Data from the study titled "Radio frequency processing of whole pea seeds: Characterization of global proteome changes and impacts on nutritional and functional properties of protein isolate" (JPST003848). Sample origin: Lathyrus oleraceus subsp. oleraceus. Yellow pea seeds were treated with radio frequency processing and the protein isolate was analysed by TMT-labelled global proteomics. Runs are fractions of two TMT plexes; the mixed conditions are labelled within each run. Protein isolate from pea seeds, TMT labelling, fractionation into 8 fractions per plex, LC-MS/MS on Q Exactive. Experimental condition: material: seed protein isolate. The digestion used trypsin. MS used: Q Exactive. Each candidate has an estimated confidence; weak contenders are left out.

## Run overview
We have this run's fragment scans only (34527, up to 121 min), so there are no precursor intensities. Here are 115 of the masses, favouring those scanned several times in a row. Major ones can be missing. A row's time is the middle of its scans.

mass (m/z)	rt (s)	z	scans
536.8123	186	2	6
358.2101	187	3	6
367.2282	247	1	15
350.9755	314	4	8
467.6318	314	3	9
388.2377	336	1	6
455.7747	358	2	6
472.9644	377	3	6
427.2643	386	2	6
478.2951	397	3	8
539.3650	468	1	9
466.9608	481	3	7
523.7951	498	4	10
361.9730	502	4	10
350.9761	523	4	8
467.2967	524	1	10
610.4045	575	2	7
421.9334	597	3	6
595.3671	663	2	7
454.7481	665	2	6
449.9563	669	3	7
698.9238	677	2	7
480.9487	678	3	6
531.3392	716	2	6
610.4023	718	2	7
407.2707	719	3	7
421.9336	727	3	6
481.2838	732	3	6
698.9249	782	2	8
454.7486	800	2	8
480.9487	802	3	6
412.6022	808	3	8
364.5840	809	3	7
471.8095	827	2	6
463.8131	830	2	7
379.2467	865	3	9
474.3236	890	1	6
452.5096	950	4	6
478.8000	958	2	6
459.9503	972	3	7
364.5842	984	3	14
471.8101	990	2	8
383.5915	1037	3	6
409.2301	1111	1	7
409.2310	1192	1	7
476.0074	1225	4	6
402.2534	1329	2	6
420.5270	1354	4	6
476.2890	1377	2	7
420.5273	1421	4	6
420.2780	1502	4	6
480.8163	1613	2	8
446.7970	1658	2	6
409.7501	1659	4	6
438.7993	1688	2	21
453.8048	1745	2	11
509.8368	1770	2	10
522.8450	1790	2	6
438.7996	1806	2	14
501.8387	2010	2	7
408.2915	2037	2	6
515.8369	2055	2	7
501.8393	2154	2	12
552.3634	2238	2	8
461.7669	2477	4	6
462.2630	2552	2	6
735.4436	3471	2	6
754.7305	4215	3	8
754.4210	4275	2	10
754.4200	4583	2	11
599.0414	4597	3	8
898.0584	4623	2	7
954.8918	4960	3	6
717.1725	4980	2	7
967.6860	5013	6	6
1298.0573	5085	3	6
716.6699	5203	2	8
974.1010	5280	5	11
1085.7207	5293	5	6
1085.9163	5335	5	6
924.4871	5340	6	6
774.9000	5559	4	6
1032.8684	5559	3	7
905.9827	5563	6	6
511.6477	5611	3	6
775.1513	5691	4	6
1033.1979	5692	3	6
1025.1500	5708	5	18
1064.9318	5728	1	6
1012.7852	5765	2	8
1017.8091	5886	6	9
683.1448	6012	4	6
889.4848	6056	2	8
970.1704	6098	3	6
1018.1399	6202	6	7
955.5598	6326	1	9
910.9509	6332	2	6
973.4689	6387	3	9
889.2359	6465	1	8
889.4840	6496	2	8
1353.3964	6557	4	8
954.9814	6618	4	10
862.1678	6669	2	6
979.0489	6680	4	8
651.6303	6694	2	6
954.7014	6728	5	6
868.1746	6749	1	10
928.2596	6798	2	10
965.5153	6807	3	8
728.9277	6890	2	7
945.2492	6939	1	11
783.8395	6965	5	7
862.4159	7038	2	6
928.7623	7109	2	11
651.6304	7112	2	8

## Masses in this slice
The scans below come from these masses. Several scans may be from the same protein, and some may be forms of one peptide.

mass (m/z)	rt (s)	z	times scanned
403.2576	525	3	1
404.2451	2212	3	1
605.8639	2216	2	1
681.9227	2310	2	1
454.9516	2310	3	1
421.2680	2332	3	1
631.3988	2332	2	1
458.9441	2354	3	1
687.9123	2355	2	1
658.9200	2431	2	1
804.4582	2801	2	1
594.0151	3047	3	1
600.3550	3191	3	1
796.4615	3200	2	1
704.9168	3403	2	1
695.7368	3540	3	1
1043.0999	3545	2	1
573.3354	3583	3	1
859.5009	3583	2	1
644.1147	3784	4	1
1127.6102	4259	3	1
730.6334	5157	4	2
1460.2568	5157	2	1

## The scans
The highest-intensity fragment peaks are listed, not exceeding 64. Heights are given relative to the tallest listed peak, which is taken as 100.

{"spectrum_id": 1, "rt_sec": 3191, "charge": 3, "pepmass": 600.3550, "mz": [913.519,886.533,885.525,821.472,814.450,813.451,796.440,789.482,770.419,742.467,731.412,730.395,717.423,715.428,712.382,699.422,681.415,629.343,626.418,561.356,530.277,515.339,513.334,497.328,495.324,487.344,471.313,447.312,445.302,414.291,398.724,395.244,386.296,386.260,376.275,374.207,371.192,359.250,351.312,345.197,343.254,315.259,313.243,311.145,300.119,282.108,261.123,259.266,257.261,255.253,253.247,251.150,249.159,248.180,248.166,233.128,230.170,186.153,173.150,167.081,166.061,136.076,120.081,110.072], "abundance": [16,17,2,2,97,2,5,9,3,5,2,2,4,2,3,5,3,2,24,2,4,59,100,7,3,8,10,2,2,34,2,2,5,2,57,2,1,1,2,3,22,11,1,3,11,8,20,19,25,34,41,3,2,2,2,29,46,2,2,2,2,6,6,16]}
What each peak is: 376.275 (y1), 513.334 (y2), 626.418 (y3), 789.482 (y4), 395.244 (y4++), 886.533 (y5), 343.254 (b1), 414.291 (b2), 515.339 (b3), 699.422 (b5), 814.450 (b6), 913.519 (b7), 359.250 (y1-NH3), 495.324 (y2-H2O), 497.328 (b3-H2O), 681.415 (b5-H2O), 796.440 (b6-H2O), 315.259 (a1), 386.296 (a2), 487.344 (a3), 885.525 (a7), 233.128 (internal PY-CO), 251.150 (internal IH), 261.123 (internal PY), 282.108 (internal PSD-H2O), 300.119 (internal PSD), 374.207 (internal PYI), 110.072 (Imm-H), 136.076 (Imm-Y), 230.170 (tag ion)
Assignment: [TMT6plex]-LATPSDVPYIHK[TMT6plex] (confident, 99%)
Protein: N-acetyltransferase domain-containing protein (KIW84_062917, A0A9D4W7K5)

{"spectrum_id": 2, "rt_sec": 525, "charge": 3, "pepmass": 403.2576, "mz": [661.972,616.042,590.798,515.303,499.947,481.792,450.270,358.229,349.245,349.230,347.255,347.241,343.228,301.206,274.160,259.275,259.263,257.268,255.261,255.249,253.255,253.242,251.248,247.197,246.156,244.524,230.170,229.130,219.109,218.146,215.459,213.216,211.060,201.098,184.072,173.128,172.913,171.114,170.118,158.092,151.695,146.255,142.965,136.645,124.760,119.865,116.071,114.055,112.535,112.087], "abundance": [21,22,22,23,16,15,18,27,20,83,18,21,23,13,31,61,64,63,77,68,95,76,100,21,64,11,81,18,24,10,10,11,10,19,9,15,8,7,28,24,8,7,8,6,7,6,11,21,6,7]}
What each peak is: none
Assignment: no reliable match

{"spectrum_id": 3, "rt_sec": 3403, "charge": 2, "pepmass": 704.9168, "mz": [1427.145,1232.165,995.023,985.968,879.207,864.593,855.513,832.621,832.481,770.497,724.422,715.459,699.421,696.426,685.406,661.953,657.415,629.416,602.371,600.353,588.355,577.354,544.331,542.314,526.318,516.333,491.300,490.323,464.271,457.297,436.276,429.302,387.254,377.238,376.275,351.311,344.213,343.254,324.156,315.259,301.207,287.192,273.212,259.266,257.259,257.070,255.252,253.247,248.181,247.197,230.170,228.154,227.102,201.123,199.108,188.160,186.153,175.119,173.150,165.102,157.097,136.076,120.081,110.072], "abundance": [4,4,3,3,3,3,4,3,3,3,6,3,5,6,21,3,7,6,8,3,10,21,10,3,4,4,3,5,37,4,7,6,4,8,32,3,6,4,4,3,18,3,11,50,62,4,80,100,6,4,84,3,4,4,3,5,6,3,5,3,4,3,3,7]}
What each peak is: 376.275 (y1), 491.300 (y2), 588.355 (y3), 685.406 (y4), 832.481 (y5), 301.207 (b1), 464.271 (b2), 577.354 (b3), 724.422 (b4), 273.212 (a1), 436.276 (a2), 696.426 (a4), 120.081 (Imm-F), 136.076 (Imm-Y), 230.170 (tag ion)
Assignment: [TMT6plex]-AYLFPPDK[TMT6plex] (confident, 99%)
Protein: monodehydroascorbate reductase (NADH) (KIW84_070820, A0A9D4ZSE2)

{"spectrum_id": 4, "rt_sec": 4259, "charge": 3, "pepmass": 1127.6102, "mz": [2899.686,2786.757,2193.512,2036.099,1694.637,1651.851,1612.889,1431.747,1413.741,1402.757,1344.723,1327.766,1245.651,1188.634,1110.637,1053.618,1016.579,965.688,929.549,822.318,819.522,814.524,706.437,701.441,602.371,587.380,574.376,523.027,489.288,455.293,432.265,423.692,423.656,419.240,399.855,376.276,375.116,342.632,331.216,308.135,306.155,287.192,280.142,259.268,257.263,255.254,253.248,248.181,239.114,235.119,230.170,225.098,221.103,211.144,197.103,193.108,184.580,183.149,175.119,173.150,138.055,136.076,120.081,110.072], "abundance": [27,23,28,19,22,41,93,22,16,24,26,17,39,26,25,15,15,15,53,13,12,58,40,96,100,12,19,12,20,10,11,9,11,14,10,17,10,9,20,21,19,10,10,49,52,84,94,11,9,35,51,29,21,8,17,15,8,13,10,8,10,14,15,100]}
What each peak is: 175.119 (y1), 706.437 (y6), 819.522 (y7), 1053.618 (y9), 1110.637 (y10), 1402.757 (y12), 1612.889 (y14), 331.216 (b1), 432.265 (b2), 489.288 (b3), 602.371 (b4), 701.441 (b5), 814.524 (b6), 929.549 (b7), 1016.579 (b8), 1188.634 (b10), 1245.651 (b11), 1344.723 (b12), 1431.747 (b13), 455.293 (y4-NH3), 1413.741 (b13-H2O), 1651.851 (b15-H2O), 574.376 (a4), 183.149 (internal PI-CO), 197.103 (internal SH-CO), 211.144 (internal PI), 221.103 (internal HT-H2O), 225.098 (internal SH), 235.119 (internal PH), 239.114 (internal HT), 306.155 (internal PHA), 375.116 (internal DSGD), 419.240 (internal ALPH), 110.072 (Imm-H), 136.076 (Imm-Y), 230.170 (tag ion)
Assignment: [TMT6plex]-TTGIVLDSGDGVSHTVPIYEGYALPHAILR (confident, 99%)
Protein: Actin-1 (P30164)

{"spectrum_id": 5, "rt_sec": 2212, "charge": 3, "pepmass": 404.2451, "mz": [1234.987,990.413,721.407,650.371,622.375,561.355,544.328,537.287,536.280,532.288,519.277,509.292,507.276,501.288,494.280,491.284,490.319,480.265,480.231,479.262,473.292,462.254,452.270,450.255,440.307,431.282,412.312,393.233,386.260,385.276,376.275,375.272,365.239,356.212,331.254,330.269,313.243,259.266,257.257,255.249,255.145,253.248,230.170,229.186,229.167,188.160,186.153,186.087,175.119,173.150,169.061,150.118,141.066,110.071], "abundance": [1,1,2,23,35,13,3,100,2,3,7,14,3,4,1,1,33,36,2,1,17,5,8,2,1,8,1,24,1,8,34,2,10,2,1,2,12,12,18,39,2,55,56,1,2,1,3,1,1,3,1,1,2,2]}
What each peak is: 376.275 (y1), 490.319 (y2), 561.355 (y3), 393.233 (b1), 480.265 (b2), 537.287 (b3), 650.371 (b4), 721.407 (b5), 473.292 (y2-NH3), 544.328 (y3-NH3), 462.254 (b2-H2O), 519.277 (b3-H2O), 365.239 (a1), 452.270 (a2), 509.292 (a3), 622.375 (a4), 186.087 (internal AN), 230.170 (tag ion)
Assignment: [TMT6plex]-YSGLANK[TMT6plex] (confident, 99%)
Protein: 60S ribosomal protein L28-2 (KIW84_058102, A0A9D5ANL3)

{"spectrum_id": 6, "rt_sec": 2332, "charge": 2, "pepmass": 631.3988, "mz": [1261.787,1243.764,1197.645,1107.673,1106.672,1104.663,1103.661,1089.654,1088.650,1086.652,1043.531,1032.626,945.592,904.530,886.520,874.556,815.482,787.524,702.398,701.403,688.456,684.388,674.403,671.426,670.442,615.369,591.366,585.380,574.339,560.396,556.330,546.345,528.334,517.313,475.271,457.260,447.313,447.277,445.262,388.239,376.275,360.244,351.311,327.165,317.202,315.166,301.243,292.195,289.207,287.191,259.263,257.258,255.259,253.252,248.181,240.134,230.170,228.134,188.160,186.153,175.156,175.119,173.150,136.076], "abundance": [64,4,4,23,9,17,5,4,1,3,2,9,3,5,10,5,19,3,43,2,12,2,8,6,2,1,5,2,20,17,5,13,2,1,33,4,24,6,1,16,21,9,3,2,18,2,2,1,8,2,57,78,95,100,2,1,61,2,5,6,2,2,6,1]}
What each peak is: 376.275 (y1), 447.313 (y2), 560.396 (y3), 688.456 (y4), 787.524 (y5), 874.556 (y6), 945.592 (y7), 317.202 (b1), 388.239 (b2), 475.271 (b3), 574.339 (b4), 702.398 (b5), 815.482 (b6), 886.520 (b7), 670.442 (y4-H2O), 671.426 (y4-NH3), 457.260 (b3-H2O), 556.330 (b4-H2O), 684.388 (b5-H2O), 289.207 (a1), 360.244 (a2), 447.277 (a3), 546.345 (a4), 674.403 (a5), 1261.787 (prec), 315.166 (internal SVQ), 230.170 (tag ion)
Assignment: [TMT6plex]-SASVQLAK[TMT6plex] (confident, 99%)
Protein: Short-chain alcohol dehydrogenase (KIW84_012208, A0A9D5BH61)

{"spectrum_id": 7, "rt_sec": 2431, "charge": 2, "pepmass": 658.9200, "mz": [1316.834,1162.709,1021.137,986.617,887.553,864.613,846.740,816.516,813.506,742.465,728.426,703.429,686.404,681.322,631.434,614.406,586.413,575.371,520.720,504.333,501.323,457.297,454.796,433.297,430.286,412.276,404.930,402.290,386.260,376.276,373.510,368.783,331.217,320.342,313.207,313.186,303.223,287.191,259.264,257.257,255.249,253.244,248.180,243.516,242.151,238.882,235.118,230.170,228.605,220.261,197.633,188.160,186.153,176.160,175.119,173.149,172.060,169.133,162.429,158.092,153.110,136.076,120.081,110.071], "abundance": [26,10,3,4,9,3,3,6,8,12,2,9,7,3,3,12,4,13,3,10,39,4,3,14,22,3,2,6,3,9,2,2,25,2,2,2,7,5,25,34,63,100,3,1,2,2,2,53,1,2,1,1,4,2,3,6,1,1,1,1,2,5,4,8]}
What each peak is: 376.276 (y1), 433.297 (y2), 504.333 (y3), 575.371 (y4), 703.429 (y5), 816.516 (y6), 887.553 (y7), 986.617 (y8), 331.217 (b1), 430.286 (b2), 501.323 (b3), 614.406 (b4), 742.465 (b5), 813.506 (b6), 686.404 (y5-NH3), 412.276 (b2-H2O), 303.223 (a1), 402.290 (a2), 586.413 (a4), 1316.834 (prec), 313.186 (internal AIQ), 230.170 (tag ion)
Assignment: [TMT6plex]-TVAIQAAGK[TMT6plex] (confident, 99%)
Protein: a variant or close relative of 60S ribosomal protein L28-2 (KIW84_058102, A0A9D5ANL3)

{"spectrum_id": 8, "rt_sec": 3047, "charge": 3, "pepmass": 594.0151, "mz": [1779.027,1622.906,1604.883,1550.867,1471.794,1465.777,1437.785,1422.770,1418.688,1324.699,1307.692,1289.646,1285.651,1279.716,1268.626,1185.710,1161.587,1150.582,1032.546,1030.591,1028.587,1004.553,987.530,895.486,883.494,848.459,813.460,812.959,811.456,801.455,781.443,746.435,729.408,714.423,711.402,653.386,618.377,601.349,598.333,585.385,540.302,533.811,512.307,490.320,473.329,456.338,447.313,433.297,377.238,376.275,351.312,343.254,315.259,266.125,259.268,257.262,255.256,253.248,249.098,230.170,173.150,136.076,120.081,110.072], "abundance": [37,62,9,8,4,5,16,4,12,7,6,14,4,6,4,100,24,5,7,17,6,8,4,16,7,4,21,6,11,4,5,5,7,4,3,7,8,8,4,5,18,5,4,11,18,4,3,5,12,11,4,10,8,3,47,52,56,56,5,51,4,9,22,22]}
What each peak is: 376.275 (y1), 473.329 (y2), 533.811 (y5++), 598.333 (y6++), 1324.699 (y7), 1437.785 (y8), 343.254 (b1), 456.338 (b2), 585.385 (b3), 714.423 (b4), 801.455 (b5), 315.259 (a1), 230.170 (tag ion)
Assignment: [+229.1629]-LLEESC[+45.9877]K[+229.1629]PK[+229.1629] (fairly confident, 90%)
Protein: Complex III subunit VI (KIW84_015778, A0A9D5BRH8)

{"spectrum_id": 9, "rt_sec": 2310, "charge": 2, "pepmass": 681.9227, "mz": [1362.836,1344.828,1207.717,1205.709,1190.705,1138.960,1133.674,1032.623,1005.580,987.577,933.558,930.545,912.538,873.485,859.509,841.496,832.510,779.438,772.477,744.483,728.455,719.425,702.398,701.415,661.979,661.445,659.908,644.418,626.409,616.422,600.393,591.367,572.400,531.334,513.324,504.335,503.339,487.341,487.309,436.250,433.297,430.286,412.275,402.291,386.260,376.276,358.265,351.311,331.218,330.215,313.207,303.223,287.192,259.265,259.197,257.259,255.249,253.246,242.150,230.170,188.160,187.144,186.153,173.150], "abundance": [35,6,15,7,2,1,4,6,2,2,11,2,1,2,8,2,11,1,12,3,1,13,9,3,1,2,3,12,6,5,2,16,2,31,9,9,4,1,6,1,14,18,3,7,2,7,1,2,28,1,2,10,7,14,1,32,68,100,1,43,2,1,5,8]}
What each peak is: 376.276 (y1), 433.297 (y2), 504.335 (y3), 591.367 (y4), 719.425 (y5), 832.510 (y6), 933.558 (y7), 1032.623 (y8), 331.218 (b1), 430.286 (b2), 531.334 (b3), 644.418 (b4), 772.477 (b5), 859.509 (b6), 930.545 (b7), 358.265 (y1-H2O), 487.309 (y3-NH3), 701.415 (y5-H2O), 702.398 (y5-NH3), 412.275 (b2-H2O), 513.324 (b3-H2O), 626.409 (b4-H2O), 841.496 (b6-H2O), 912.538 (b7-H2O), 303.223 (a1), 402.291 (a2), 503.339 (a3), 616.422 (a4), 744.483 (a5), 1362.836 (prec), 242.150 (internal IQ), 230.170 (tag ion)
Assignment: [TMT6plex]-TVTIQSAGK[TMT6plex] (confident, 99%)
Protein: 60S ribosomal protein L28-2 (KIW84_058102, A0A9D5ANL3)

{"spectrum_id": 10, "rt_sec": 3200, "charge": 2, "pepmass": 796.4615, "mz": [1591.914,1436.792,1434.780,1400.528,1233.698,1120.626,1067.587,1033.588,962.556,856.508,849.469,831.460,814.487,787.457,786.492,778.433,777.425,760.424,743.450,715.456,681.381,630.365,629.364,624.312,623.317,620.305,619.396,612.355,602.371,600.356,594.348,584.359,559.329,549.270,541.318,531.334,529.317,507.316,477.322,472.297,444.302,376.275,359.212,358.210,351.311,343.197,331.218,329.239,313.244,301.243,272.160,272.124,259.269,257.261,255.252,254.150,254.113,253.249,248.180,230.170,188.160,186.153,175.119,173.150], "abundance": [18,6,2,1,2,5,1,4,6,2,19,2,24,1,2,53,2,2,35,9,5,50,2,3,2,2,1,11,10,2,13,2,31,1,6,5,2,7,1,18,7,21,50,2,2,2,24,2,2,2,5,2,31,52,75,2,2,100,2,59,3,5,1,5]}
What each peak is: 376.275 (y1), 507.316 (y2), 594.348 (y3), 681.381 (y4), 778.433 (y5), 849.469 (y6), 962.556 (y7), 1033.588 (y8), 1120.626 (y9), 1233.698 (y10), 359.212 (b1), 472.297 (b2), 559.329 (b3), 630.365 (b4), 743.450 (b5), 814.487 (b6), 760.424 (y5-H2O), 831.460 (y6-H2O), 541.318 (b3-H2O), 612.355 (b4-H2O), 1067.587 (b9-H2O), 331.218 (a1), 444.302 (a2), 531.334 (a3), 602.371 (a4), 715.456 (a5), 786.492 (a6), 787.457 (prec-H2O++), 1591.914 (prec), 254.113 (internal PSS-H2O), 254.150 (internal ISA-H2O), 272.124 (internal PSS), 272.160 (internal ISA), 343.197 (internal SALA), 230.170 (tag ion)
Assignment: [TMT6plex]-EISALAPSSMK[TMT6plex] (confident, 99%)
Protein: a variant or close relative of Actin-1 (P30164)

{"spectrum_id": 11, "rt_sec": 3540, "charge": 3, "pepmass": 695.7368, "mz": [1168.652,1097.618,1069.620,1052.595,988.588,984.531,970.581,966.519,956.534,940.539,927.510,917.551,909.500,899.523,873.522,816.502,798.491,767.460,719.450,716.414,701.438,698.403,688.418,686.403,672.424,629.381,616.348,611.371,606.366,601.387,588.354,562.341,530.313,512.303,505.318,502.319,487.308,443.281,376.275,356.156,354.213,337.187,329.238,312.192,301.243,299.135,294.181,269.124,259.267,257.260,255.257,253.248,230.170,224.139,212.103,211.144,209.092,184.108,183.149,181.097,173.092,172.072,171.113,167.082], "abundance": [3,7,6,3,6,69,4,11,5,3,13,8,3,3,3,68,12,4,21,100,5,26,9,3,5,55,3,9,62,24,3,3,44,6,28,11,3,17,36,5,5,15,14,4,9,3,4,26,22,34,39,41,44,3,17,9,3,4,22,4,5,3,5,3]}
What each peak is: 376.275 (y1), 505.318 (y2), 606.366 (y3), 719.450 (y4), 816.502 (y5), 917.551 (y6), 988.588 (y7), 329.238 (b1), 443.281 (b2), 530.313 (b3), 629.381 (b4), 716.414 (b5), 927.510 (b7), 984.531 (b8), 1097.618 (b9), 1168.652 (b10), 487.308 (y2-H2O), 588.354 (y3-H2O), 701.438 (y4-H2O), 798.491 (y5-H2O), 970.581 (y7-H2O), 512.303 (b3-H2O), 611.371 (b4-H2O), 698.403 (b5-H2O), 909.500 (b7-H2O), 966.519 (b8-H2O), 301.243 (a1), 502.319 (a3), 601.387 (a4), 688.418 (a5), 956.534 (a8), 1069.620 (a9), 171.113 (internal GL), 172.072 (internal NG), 173.092 (internal AT), 183.149 (internal PL-CO), 184.108 (internal PN-CO), 211.144 (internal PL), 212.103 (internal PN), 269.124 (internal PNG), 294.181 (internal TPL-H2O), 299.135 (internal SPN), 312.192 (internal TPL), 356.156 (internal SPNG), 230.170 (tag ion)
Assignment: [TMT6plex]-VNSVSPNGLATPLTEK[TMT6plex] (confident, 99%)
Protein: Short-chain alcohol dehydrogenase (KIW84_012208, A0A9D5BH61)

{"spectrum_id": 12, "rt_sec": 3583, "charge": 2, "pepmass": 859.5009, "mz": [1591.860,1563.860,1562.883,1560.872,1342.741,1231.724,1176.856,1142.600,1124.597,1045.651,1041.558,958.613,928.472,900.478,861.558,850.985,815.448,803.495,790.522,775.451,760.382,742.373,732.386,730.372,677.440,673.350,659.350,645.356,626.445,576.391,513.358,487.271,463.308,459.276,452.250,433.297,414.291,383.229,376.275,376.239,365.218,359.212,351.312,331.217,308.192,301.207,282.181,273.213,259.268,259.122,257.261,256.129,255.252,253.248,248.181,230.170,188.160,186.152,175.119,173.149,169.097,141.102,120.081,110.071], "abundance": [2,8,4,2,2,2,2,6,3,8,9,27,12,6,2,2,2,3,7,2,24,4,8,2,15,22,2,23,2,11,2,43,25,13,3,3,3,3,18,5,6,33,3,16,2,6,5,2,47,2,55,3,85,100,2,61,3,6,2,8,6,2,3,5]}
What each peak is: 376.275 (y1), 463.308 (y2), 576.391 (y3), 677.440 (y4), 790.522 (y5), 861.558 (y6), 958.613 (y7), 1045.651 (y8), 1231.724 (y9), 359.212 (b1), 487.271 (b2), 673.350 (b3), 760.382 (b4), 928.472 (b6), 1041.558 (b7), 1142.600 (b8), 742.373 (b4-H2O), 1124.597 (b8-H2O), 331.217 (a1), 459.276 (a2), 645.356 (a3), 732.386 (a4), 900.478 (a6), 850.985 (prec-NH3++), 141.102 (internal PA-CO), 169.097 (internal PA), 256.129 (internal SPA), 282.181 (internal PAL), 383.229 (internal PALT), 230.170 (tag ion)
Assignment: [TMT6plex]-EQWSPALTISK[TMT6plex] (confident, 99%)
Protein: UBC core domain-containing protein (KIW84_011531, A0A9D5BF71)

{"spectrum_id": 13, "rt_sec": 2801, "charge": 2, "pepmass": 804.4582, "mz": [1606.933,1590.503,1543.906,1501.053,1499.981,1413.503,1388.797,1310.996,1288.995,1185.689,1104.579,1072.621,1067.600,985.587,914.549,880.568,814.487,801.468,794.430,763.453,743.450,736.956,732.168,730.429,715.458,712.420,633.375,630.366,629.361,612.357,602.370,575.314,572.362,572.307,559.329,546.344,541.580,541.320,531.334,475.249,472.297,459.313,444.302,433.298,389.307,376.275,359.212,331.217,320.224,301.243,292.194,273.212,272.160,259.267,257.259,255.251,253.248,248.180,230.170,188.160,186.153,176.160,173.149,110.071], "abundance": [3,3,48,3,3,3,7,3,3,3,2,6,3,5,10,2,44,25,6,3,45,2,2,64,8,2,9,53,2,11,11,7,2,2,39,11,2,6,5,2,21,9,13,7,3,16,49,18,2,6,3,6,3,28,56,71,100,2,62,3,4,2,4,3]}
Against scan 10, this peptide measures about 15.99 Da heavier. Recurring here: that scan's b1, b2, b3, b4, b5, b6 and y1. Moved by the same mass: scan 10's y5 to 794.430.
What each peak is: 376.275 (y1), 794.430 (y5), 359.212 (b1), 472.297 (b2), 559.329 (b3), 630.366 (b4), 743.450 (b5), 814.487 (b6), 459.313 (y2-CH4SO), 546.344 (y3-CH4SO), 633.375 (y4-CH4SO), 730.429 (y5-CH4SO), 801.468 (y6-CH4SO), 914.549 (y7-CH4SO), 985.587 (y8-CH4SO), 1072.621 (y9-CH4SO), 541.320 (b3-H2O), 612.357 (b4-H2O), 1067.600 (b9-H2O), 331.217 (a1), 444.302 (a2), 531.334 (a3), 602.370 (a4), 715.458 (a5), 272.160 (internal ISA), 230.170 (tag ion)
Assignment: [TMT6plex]-EISALAPSSM[Oxidation]K[TMT6plex] (confident, 99%)
Protein: a variant or close relative of Actin-1 (P30164)

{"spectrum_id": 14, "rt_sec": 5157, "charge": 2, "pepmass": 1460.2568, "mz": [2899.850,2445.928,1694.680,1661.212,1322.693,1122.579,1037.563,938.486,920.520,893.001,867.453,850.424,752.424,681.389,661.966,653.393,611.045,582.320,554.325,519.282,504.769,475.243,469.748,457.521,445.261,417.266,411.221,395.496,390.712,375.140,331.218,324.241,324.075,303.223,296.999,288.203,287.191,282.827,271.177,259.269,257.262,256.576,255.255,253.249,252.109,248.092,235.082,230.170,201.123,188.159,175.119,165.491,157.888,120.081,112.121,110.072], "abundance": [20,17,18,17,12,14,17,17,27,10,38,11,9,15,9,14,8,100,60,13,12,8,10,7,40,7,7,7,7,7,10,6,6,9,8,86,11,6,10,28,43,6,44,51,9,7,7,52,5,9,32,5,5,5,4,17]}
What each peak is: 175.119 (y1), 288.203 (y2), 920.520 (y8), 1122.579 (y10), 331.218 (b1), 445.261 (b2), 582.320 (b3), 681.389 (b4), 752.424 (b5), 867.453 (b6), 938.486 (b7), 1037.563 (b8), 271.177 (y2-NH3), 850.424 (b6-NH3), 303.223 (a1), 417.266 (a2), 554.325 (a3), 653.393 (a4), 201.123 (internal VT), 252.109 (internal NH), 110.072 (Imm-H), 120.081 (Imm-F), 230.170 (tag ion)
Assignment: [TMT6plex]-TNHVADAVLFLASNDSDFVTGLDLR (confident, 99%)
Protein: Short-chain alcohol dehydrogenase (KIW84_012208, A0A9D5BH61)

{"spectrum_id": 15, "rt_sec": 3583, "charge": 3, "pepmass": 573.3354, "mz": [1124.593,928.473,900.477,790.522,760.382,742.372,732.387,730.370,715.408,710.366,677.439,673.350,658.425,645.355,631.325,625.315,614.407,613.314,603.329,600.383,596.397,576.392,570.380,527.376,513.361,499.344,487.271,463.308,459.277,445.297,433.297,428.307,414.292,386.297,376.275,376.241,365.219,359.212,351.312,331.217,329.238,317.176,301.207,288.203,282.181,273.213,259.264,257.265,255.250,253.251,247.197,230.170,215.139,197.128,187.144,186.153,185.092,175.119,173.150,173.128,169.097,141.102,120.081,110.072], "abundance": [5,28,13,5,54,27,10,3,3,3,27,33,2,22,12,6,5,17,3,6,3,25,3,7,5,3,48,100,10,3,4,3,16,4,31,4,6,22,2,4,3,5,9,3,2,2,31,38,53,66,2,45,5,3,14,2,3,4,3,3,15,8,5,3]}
Same neutral mass as scan 12, at another charge and at about the same time. The peaks in common include that scan's b3, b4, b6, y1, y2, y3, y4 and y5.
What each peak is: 376.275 (y1), 463.308 (y2), 576.392 (y3), 677.439 (y4), 790.522 (y5), 359.212 (b1), 487.271 (b2), 673.350 (b3), 760.382 (b4), 928.473 (b6), 445.297 (y2-H2O), 742.372 (b4-H2O), 1124.593 (b8-H2O), 331.217 (a1), 459.277 (a2), 645.355 (a3), 732.387 (a4), 900.477 (a6), 141.102 (internal PA-CO), 169.097 (internal PA), 185.092 (internal SP), 187.144 (internal LT-CO), 197.128 (internal LT-H2O), 215.139 (internal LT), 282.181 (internal PAL), 230.170 (tag ion)
Assignment: [TMT6plex]-EQWSPALTISK[TMT6plex] (confident, 99%)
Protein: UBC core domain-containing protein (KIW84_011531, A0A9D5BF71)

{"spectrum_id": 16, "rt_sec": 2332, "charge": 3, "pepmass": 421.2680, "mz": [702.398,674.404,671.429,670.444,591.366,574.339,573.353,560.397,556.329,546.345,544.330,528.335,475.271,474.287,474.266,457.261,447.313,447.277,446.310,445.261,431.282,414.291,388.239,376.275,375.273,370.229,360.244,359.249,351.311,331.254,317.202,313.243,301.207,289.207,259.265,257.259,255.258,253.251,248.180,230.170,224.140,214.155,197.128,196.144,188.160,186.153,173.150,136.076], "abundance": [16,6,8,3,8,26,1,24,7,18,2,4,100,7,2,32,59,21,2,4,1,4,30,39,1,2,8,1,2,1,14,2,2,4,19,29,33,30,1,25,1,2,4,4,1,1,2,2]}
Same neutral mass as scan 6, at another charge and at about the same time. The peaks in common include that scan's b1, b2, b3, b4, b5, y1, y2 and y3.
What each peak is: 376.275 (y1), 447.313 (y2), 560.397 (y3), 317.202 (b1), 388.239 (b2), 475.271 (b3), 574.339 (b4), 702.398 (b5), 359.249 (y1-NH3), 670.444 (y4-H2O), 671.429 (y4-NH3), 370.229 (b2-H2O), 457.261 (b3-H2O), 556.329 (b4-H2O), 289.207 (a1), 360.244 (a2), 447.277 (a3), 546.345 (a4), 674.404 (a5), 230.170 (tag ion)
Assignment: [TMT6plex]-SASVQLAK[TMT6plex] (confident, 99%)
Protein: Short-chain alcohol dehydrogenase (KIW84_012208, A0A9D5BH61)

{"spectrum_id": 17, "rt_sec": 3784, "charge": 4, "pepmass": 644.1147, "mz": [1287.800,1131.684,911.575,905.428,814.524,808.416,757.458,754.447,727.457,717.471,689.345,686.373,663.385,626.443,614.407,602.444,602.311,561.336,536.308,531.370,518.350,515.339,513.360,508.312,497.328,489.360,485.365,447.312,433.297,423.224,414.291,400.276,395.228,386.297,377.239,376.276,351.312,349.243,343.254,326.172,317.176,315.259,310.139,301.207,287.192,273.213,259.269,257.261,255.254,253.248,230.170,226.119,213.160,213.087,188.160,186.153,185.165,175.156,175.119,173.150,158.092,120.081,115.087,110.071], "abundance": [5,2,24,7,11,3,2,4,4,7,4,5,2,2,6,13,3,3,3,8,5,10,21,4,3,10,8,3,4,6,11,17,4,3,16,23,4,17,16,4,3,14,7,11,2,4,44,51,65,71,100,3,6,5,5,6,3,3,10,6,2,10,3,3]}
What each peak is: none
Assignment: unidentified

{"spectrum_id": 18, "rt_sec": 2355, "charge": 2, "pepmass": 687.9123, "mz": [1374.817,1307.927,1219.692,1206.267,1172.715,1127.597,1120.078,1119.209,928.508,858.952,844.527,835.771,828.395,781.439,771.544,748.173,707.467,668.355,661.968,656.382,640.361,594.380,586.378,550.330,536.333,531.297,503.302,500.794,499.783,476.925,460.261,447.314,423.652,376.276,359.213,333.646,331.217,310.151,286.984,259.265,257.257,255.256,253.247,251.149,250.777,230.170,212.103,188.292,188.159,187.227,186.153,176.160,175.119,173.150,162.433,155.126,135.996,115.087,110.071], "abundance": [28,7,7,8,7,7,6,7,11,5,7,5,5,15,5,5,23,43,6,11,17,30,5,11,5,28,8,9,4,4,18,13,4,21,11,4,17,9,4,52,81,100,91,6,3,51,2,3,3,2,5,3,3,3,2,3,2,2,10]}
What each peak is: 376.276 (y1), 447.314 (y2), 594.380 (y3), 707.467 (y4), 844.527 (y5), 359.213 (b1), 460.261 (b2), 531.297 (b3), 668.355 (b4), 781.439 (b5), 928.508 (b6), 331.217 (a1), 503.302 (a3), 640.361 (a4), 1374.817 (prec), 310.151 (internal TAH), 110.071 (Imm-H), 230.170 (tag ion)
Assignment: [TMT6plex]-ETAHLFAK[TMT6plex] (confident, 99%)
Protein: Short-chain alcohol dehydrogenase (KIW84_012208, A0A9D5BH61)

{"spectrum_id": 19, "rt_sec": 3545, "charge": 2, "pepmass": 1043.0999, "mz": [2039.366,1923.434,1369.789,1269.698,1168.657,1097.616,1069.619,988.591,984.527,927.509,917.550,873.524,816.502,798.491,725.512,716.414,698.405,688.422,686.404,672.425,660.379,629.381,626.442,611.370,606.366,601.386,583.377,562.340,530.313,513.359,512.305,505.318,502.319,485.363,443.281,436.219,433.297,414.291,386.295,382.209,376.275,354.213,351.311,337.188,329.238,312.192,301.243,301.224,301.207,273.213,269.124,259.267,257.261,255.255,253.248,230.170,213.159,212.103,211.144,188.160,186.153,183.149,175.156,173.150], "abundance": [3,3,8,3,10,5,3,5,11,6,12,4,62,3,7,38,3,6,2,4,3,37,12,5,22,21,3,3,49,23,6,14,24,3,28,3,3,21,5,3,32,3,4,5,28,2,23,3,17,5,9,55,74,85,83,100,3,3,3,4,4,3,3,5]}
Same neutral mass as scan 11, at another charge and at about the same time. The peaks in common include scan 11's b9, b10, y1, y2, y3, y5, y6 and y7.
What each peak is: 376.275 (y1), 505.318 (y2), 606.366 (y3), 816.502 (y5), 917.550 (y6), 988.591 (y7), 1369.789 (y11), 329.238 (b1), 443.281 (b2), 530.313 (b3), 629.381 (b4), 716.414 (b5), 927.509 (b7), 984.527 (b8), 1097.616 (b9), 1168.657 (b10), 1269.698 (b11), 798.491 (y5-H2O), 512.305 (b3-H2O), 611.370 (b4-H2O), 698.405 (b5-H2O), 301.243 (a1), 502.319 (a3), 601.386 (a4), 688.422 (a5), 1069.619 (a9), 183.149 (internal PL-CO), 211.144 (internal PL), 212.103 (internal PN), 269.124 (internal PNG), 312.192 (internal TPL), 382.209 (internal PNGL), 230.170 (tag ion)
Assignment: [TMT6plex]-VNSVSPNGLATPLTEK[TMT6plex] (confident, 99%)
Protein: Short-chain alcohol dehydrogenase (KIW84_012208, A0A9D5BH61)

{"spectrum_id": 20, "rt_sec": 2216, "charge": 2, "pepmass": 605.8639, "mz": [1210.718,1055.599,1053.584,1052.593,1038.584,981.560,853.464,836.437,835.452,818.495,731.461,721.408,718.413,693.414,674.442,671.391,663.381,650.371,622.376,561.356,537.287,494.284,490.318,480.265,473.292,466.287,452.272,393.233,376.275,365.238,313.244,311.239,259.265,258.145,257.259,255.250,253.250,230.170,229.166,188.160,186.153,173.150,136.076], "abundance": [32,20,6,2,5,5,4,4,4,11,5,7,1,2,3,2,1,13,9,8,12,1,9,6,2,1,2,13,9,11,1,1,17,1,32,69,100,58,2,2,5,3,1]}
Same neutral mass as scan 5, in a different charge state and at about the same time. The peaks in common include that scan's b1, b2, b3, b4, b5, y1, y2 and y3.
What each peak is: 376.275 (y1), 490.318 (y2), 561.356 (y3), 674.442 (y4), 731.461 (y5), 818.495 (y6), 393.233 (b1), 480.265 (b2), 537.287 (b3), 650.371 (b4), 721.408 (b5), 835.452 (b6), 473.292 (y2-NH3), 365.238 (a1), 452.272 (a2), 622.376 (a4), 693.414 (a5), 1210.718 (prec), 258.145 (internal SGL), 136.076 (Imm-Y), 230.170 (tag ion)
Assignment: [TMT6plex]-YSGLANK[TMT6plex] (confident, 99%)
Protein: 60S ribosomal protein L28-2 (KIW84_058102, A0A9D5ANL3)

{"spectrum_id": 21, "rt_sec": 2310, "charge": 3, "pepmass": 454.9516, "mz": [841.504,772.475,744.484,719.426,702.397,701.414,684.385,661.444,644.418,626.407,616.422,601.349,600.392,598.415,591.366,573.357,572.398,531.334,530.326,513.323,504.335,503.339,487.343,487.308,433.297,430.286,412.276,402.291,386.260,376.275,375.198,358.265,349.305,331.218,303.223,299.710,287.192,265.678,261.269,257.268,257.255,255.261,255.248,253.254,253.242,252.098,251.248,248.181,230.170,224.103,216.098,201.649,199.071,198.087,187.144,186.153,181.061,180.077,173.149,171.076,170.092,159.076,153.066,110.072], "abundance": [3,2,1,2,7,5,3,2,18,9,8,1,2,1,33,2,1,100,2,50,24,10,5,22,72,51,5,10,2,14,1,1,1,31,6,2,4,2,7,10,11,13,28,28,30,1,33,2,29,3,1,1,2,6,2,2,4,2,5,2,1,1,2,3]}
The same neutral mass as scan 9, in a different charge state and at about the same time. The peaks in common include that scan's b3, b4, b5, y1, y2, y3, y4 and y5.
What each peak is: 376.275 (y1), 433.297 (y2), 504.335 (y3), 591.366 (y4), 719.426 (y5), 331.218 (b1), 430.286 (b2), 531.334 (b3), 644.418 (b4), 772.475 (b5), 358.265 (y1-H2O), 487.308 (y3-NH3), 573.357 (y4-H2O), 701.414 (y5-H2O), 702.397 (y5-NH3), 412.276 (b2-H2O), 513.323 (b3-H2O), 626.407 (b4-H2O), 841.504 (b6-H2O), 303.223 (a1), 402.291 (a2), 503.339 (a3), 616.422 (a4), 744.484 (a5), 159.076 (internal SA), 198.087 (internal QS-H2O), 216.098 (internal QS), 230.170 (tag ion)
Assignment: [TMT6plex]-TVTIQSAGK[TMT6plex] (confident, 99%)
Protein: 60S ribosomal protein L28-2 (KIW84_058102, A0A9D5ANL3)

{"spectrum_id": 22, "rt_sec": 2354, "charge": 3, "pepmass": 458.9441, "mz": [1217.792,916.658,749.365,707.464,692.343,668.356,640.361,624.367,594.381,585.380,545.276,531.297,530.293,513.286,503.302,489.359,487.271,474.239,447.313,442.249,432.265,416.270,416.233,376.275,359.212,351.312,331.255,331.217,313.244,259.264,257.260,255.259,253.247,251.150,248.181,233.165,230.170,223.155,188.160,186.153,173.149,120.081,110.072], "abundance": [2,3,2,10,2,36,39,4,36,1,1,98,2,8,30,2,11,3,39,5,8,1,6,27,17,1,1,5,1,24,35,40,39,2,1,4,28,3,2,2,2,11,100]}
The same neutral mass as scan 18, in a different charge state and at about the same time. The peaks in common include that scan's b1, b3, b4, y1, y2, y3 and y4.
What each peak is: 376.275 (y1), 447.313 (y2), 594.381 (y3), 707.464 (y4), 359.212 (b1), 531.297 (b3), 668.356 (b4), 442.249 (b2-H2O), 513.286 (b3-H2O), 331.217 (a1), 432.265 (a2), 503.302 (a3), 640.361 (a4), 223.155 (internal HL-CO), 251.150 (internal HL), 110.072 (Imm-H), 120.081 (Imm-F), 230.170 (tag ion)
Assignment: [TMT6plex]-ETAHLFAK[TMT6plex] (confident, 99%)
Protein: Short-chain alcohol dehydrogenase (KIW84_012208, A0A9D5BH61)

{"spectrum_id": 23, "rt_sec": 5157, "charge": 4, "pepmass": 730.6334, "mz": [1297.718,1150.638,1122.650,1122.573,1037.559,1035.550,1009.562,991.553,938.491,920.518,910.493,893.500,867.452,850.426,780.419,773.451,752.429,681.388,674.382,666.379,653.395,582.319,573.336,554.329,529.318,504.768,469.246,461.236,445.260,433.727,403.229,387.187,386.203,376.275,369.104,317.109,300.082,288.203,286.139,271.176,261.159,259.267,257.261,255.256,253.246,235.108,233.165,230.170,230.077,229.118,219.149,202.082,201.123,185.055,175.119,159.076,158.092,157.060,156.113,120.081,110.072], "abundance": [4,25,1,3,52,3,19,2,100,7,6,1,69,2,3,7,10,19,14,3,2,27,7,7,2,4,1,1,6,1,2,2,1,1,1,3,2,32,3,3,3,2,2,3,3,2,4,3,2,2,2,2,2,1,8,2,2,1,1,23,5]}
The same neutral mass as scan 14, at another charge and at about the same time. Shared peaks include that scan's b5, b6, b7, b8, y1, y2, y8 and y10.
What each peak is: 175.119 (y1), 288.203 (y2), 403.229 (y3), 573.336 (y5), 674.382 (y6), 773.451 (y7), 920.518 (y8), 1035.550 (y9), 1122.573 (y10), 445.260 (b2), 582.319 (b3), 681.388 (b4), 752.429 (b5), 867.452 (b6), 938.491 (b7), 1037.559 (b8), 1150.638 (b9), 1297.718 (b10), 158.092 (y1-NH3), 271.176 (y2-NH3), 386.203 (y3-NH3), 850.426 (b6-NH3), 461.236 (b7-NH3++), 554.329 (a3), 653.395 (a4), 910.493 (a7), 1009.562 (a8), 1122.650 (a9), 159.076 (internal AS), 201.123 (internal VT), 202.082 (internal SN), 229.118 (internal LD), 230.077 (internal ND), 233.165 (internal LF-CO), 261.159 (internal LF), 286.139 (internal VAD), 317.109 (internal SND), 387.187 (internal TGLD), 110.072 (Imm-H), 120.081 (Imm-F), 230.170 (tag ion)
Assignment: [TMT6plex]-TNHVADAVLFLASNDSDFVTGLDLR (confident, 99%)
Protein: Short-chain alcohol dehydrogenase (KIW84_012208, A0A9D5BH61)

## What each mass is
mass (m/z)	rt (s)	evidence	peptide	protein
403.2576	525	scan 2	unknown	-
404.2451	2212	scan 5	[TMT6plex]-YSGLANK[TMT6plex]	60S ribosomal protein L28-2 (A0A9D5ANL3)
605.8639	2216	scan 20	[TMT6plex]-YSGLANK[TMT6plex]	60S ribosomal protein L28-2 (A0A9D5ANL3)
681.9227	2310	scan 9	[TMT6plex]-TVTIQSAGK[TMT6plex]	60S ribosomal protein L28-2 (A0A9D5ANL3)
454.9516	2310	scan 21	[TMT6plex]-TVTIQSAGK[TMT6plex]	60S ribosomal protein L28-2 (A0A9D5ANL3)
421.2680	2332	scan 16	[TMT6plex]-SASVQLAK[TMT6plex]	Short-chain alcohol dehydrogenase (A0A9D5BH61)
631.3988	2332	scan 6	[TMT6plex]-SASVQLAK[TMT6plex]	Short-chain alcohol dehydrogenase (A0A9D5BH61)
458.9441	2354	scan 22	[TMT6plex]-ETAHLFAK[TMT6plex]	Short-chain alcohol dehydrogenase (A0A9D5BH61)
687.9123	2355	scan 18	[TMT6plex]-ETAHLFAK[TMT6plex]	Short-chain alcohol dehydrogenase (A0A9D5BH61)
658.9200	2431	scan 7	[TMT6plex]-TVAIQAAGK[TMT6plex]	a variant or close relative of 60S ribosomal protein L28-2 (A0A9D5ANL3)
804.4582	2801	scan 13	[TMT6plex]-EISALAPSSM[Oxidation]K[TMT6plex]	a variant or close relative of Actin-1 (P30164)
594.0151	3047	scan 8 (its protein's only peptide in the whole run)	[+229.1629]-LLEESC[+45.9877]K[+229.1629]PK[+229.1629]	Complex III subunit VI (A0A9D5BRH8) (rests on one peptide)
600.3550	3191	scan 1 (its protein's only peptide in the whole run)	[TMT6plex]-LATPSDVPYIHK[TMT6plex]	N-acetyltransferase domain-containing protein (A0A9D4W7K5) (rests on one peptide)
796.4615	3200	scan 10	[TMT6plex]-EISALAPSSMK[TMT6plex]	a variant or close relative of Actin-1 (P30164)
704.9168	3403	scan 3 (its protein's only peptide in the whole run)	[TMT6plex]-AYLFPPDK[TMT6plex]	monodehydroascorbate reductase (NADH) (A0A9D4ZSE2) (rests on one peptide)
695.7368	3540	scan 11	[TMT6plex]-VNSVSPNGLATPLTEK[TMT6plex]	Short-chain alcohol dehydrogenase (A0A9D5BH61)
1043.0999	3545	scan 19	[TMT6plex]-VNSVSPNGLATPLTEK[TMT6plex]	Short-chain alcohol dehydrogenase (A0A9D5BH61)
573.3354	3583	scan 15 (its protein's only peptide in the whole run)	[TMT6plex]-EQWSPALTISK[TMT6plex]	UBC core domain-containing protein (A0A9D5BF71) (rests on one peptide)
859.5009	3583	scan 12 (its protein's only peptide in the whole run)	[TMT6plex]-EQWSPALTISK[TMT6plex]	UBC core domain-containing protein (A0A9D5BF71) (rests on one peptide)
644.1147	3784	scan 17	unknown	-
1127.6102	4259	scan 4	[TMT6plex]-TTGIVLDSGDGVSHTVPIYEGYALPHAILR	Actin-1 (P30164)
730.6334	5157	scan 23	[TMT6plex]-TNHVADAVLFLASNDSDFVTGLDLR	Short-chain alcohol dehydrogenase (A0A9D5BH61)
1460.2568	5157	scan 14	[TMT6plex]-TNHVADAVLFLASNDSDFVTGLDLR	Short-chain alcohol dehydrogenase (A0A9D5BH61)

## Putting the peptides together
- Scans 4, 10 and 13: 2 peptides of Actin-1 (P30164) or of its close relatives.
- Scans 5, 7, 9, 20 and 21: 3 peptides of 60S ribosomal protein L28-2 (KIW84_058102, A0A9D5ANL3) or of its close relatives.
- Scans 6, 11, 14, 16, 18, 19, 22 and 23: 4 peptides of Short-chain alcohol dehydrogenase (KIW84_012208, A0A9D5BH61). These scans cover residues 30-37, 179-186, 191-206 and 232-256 of its 268 residues.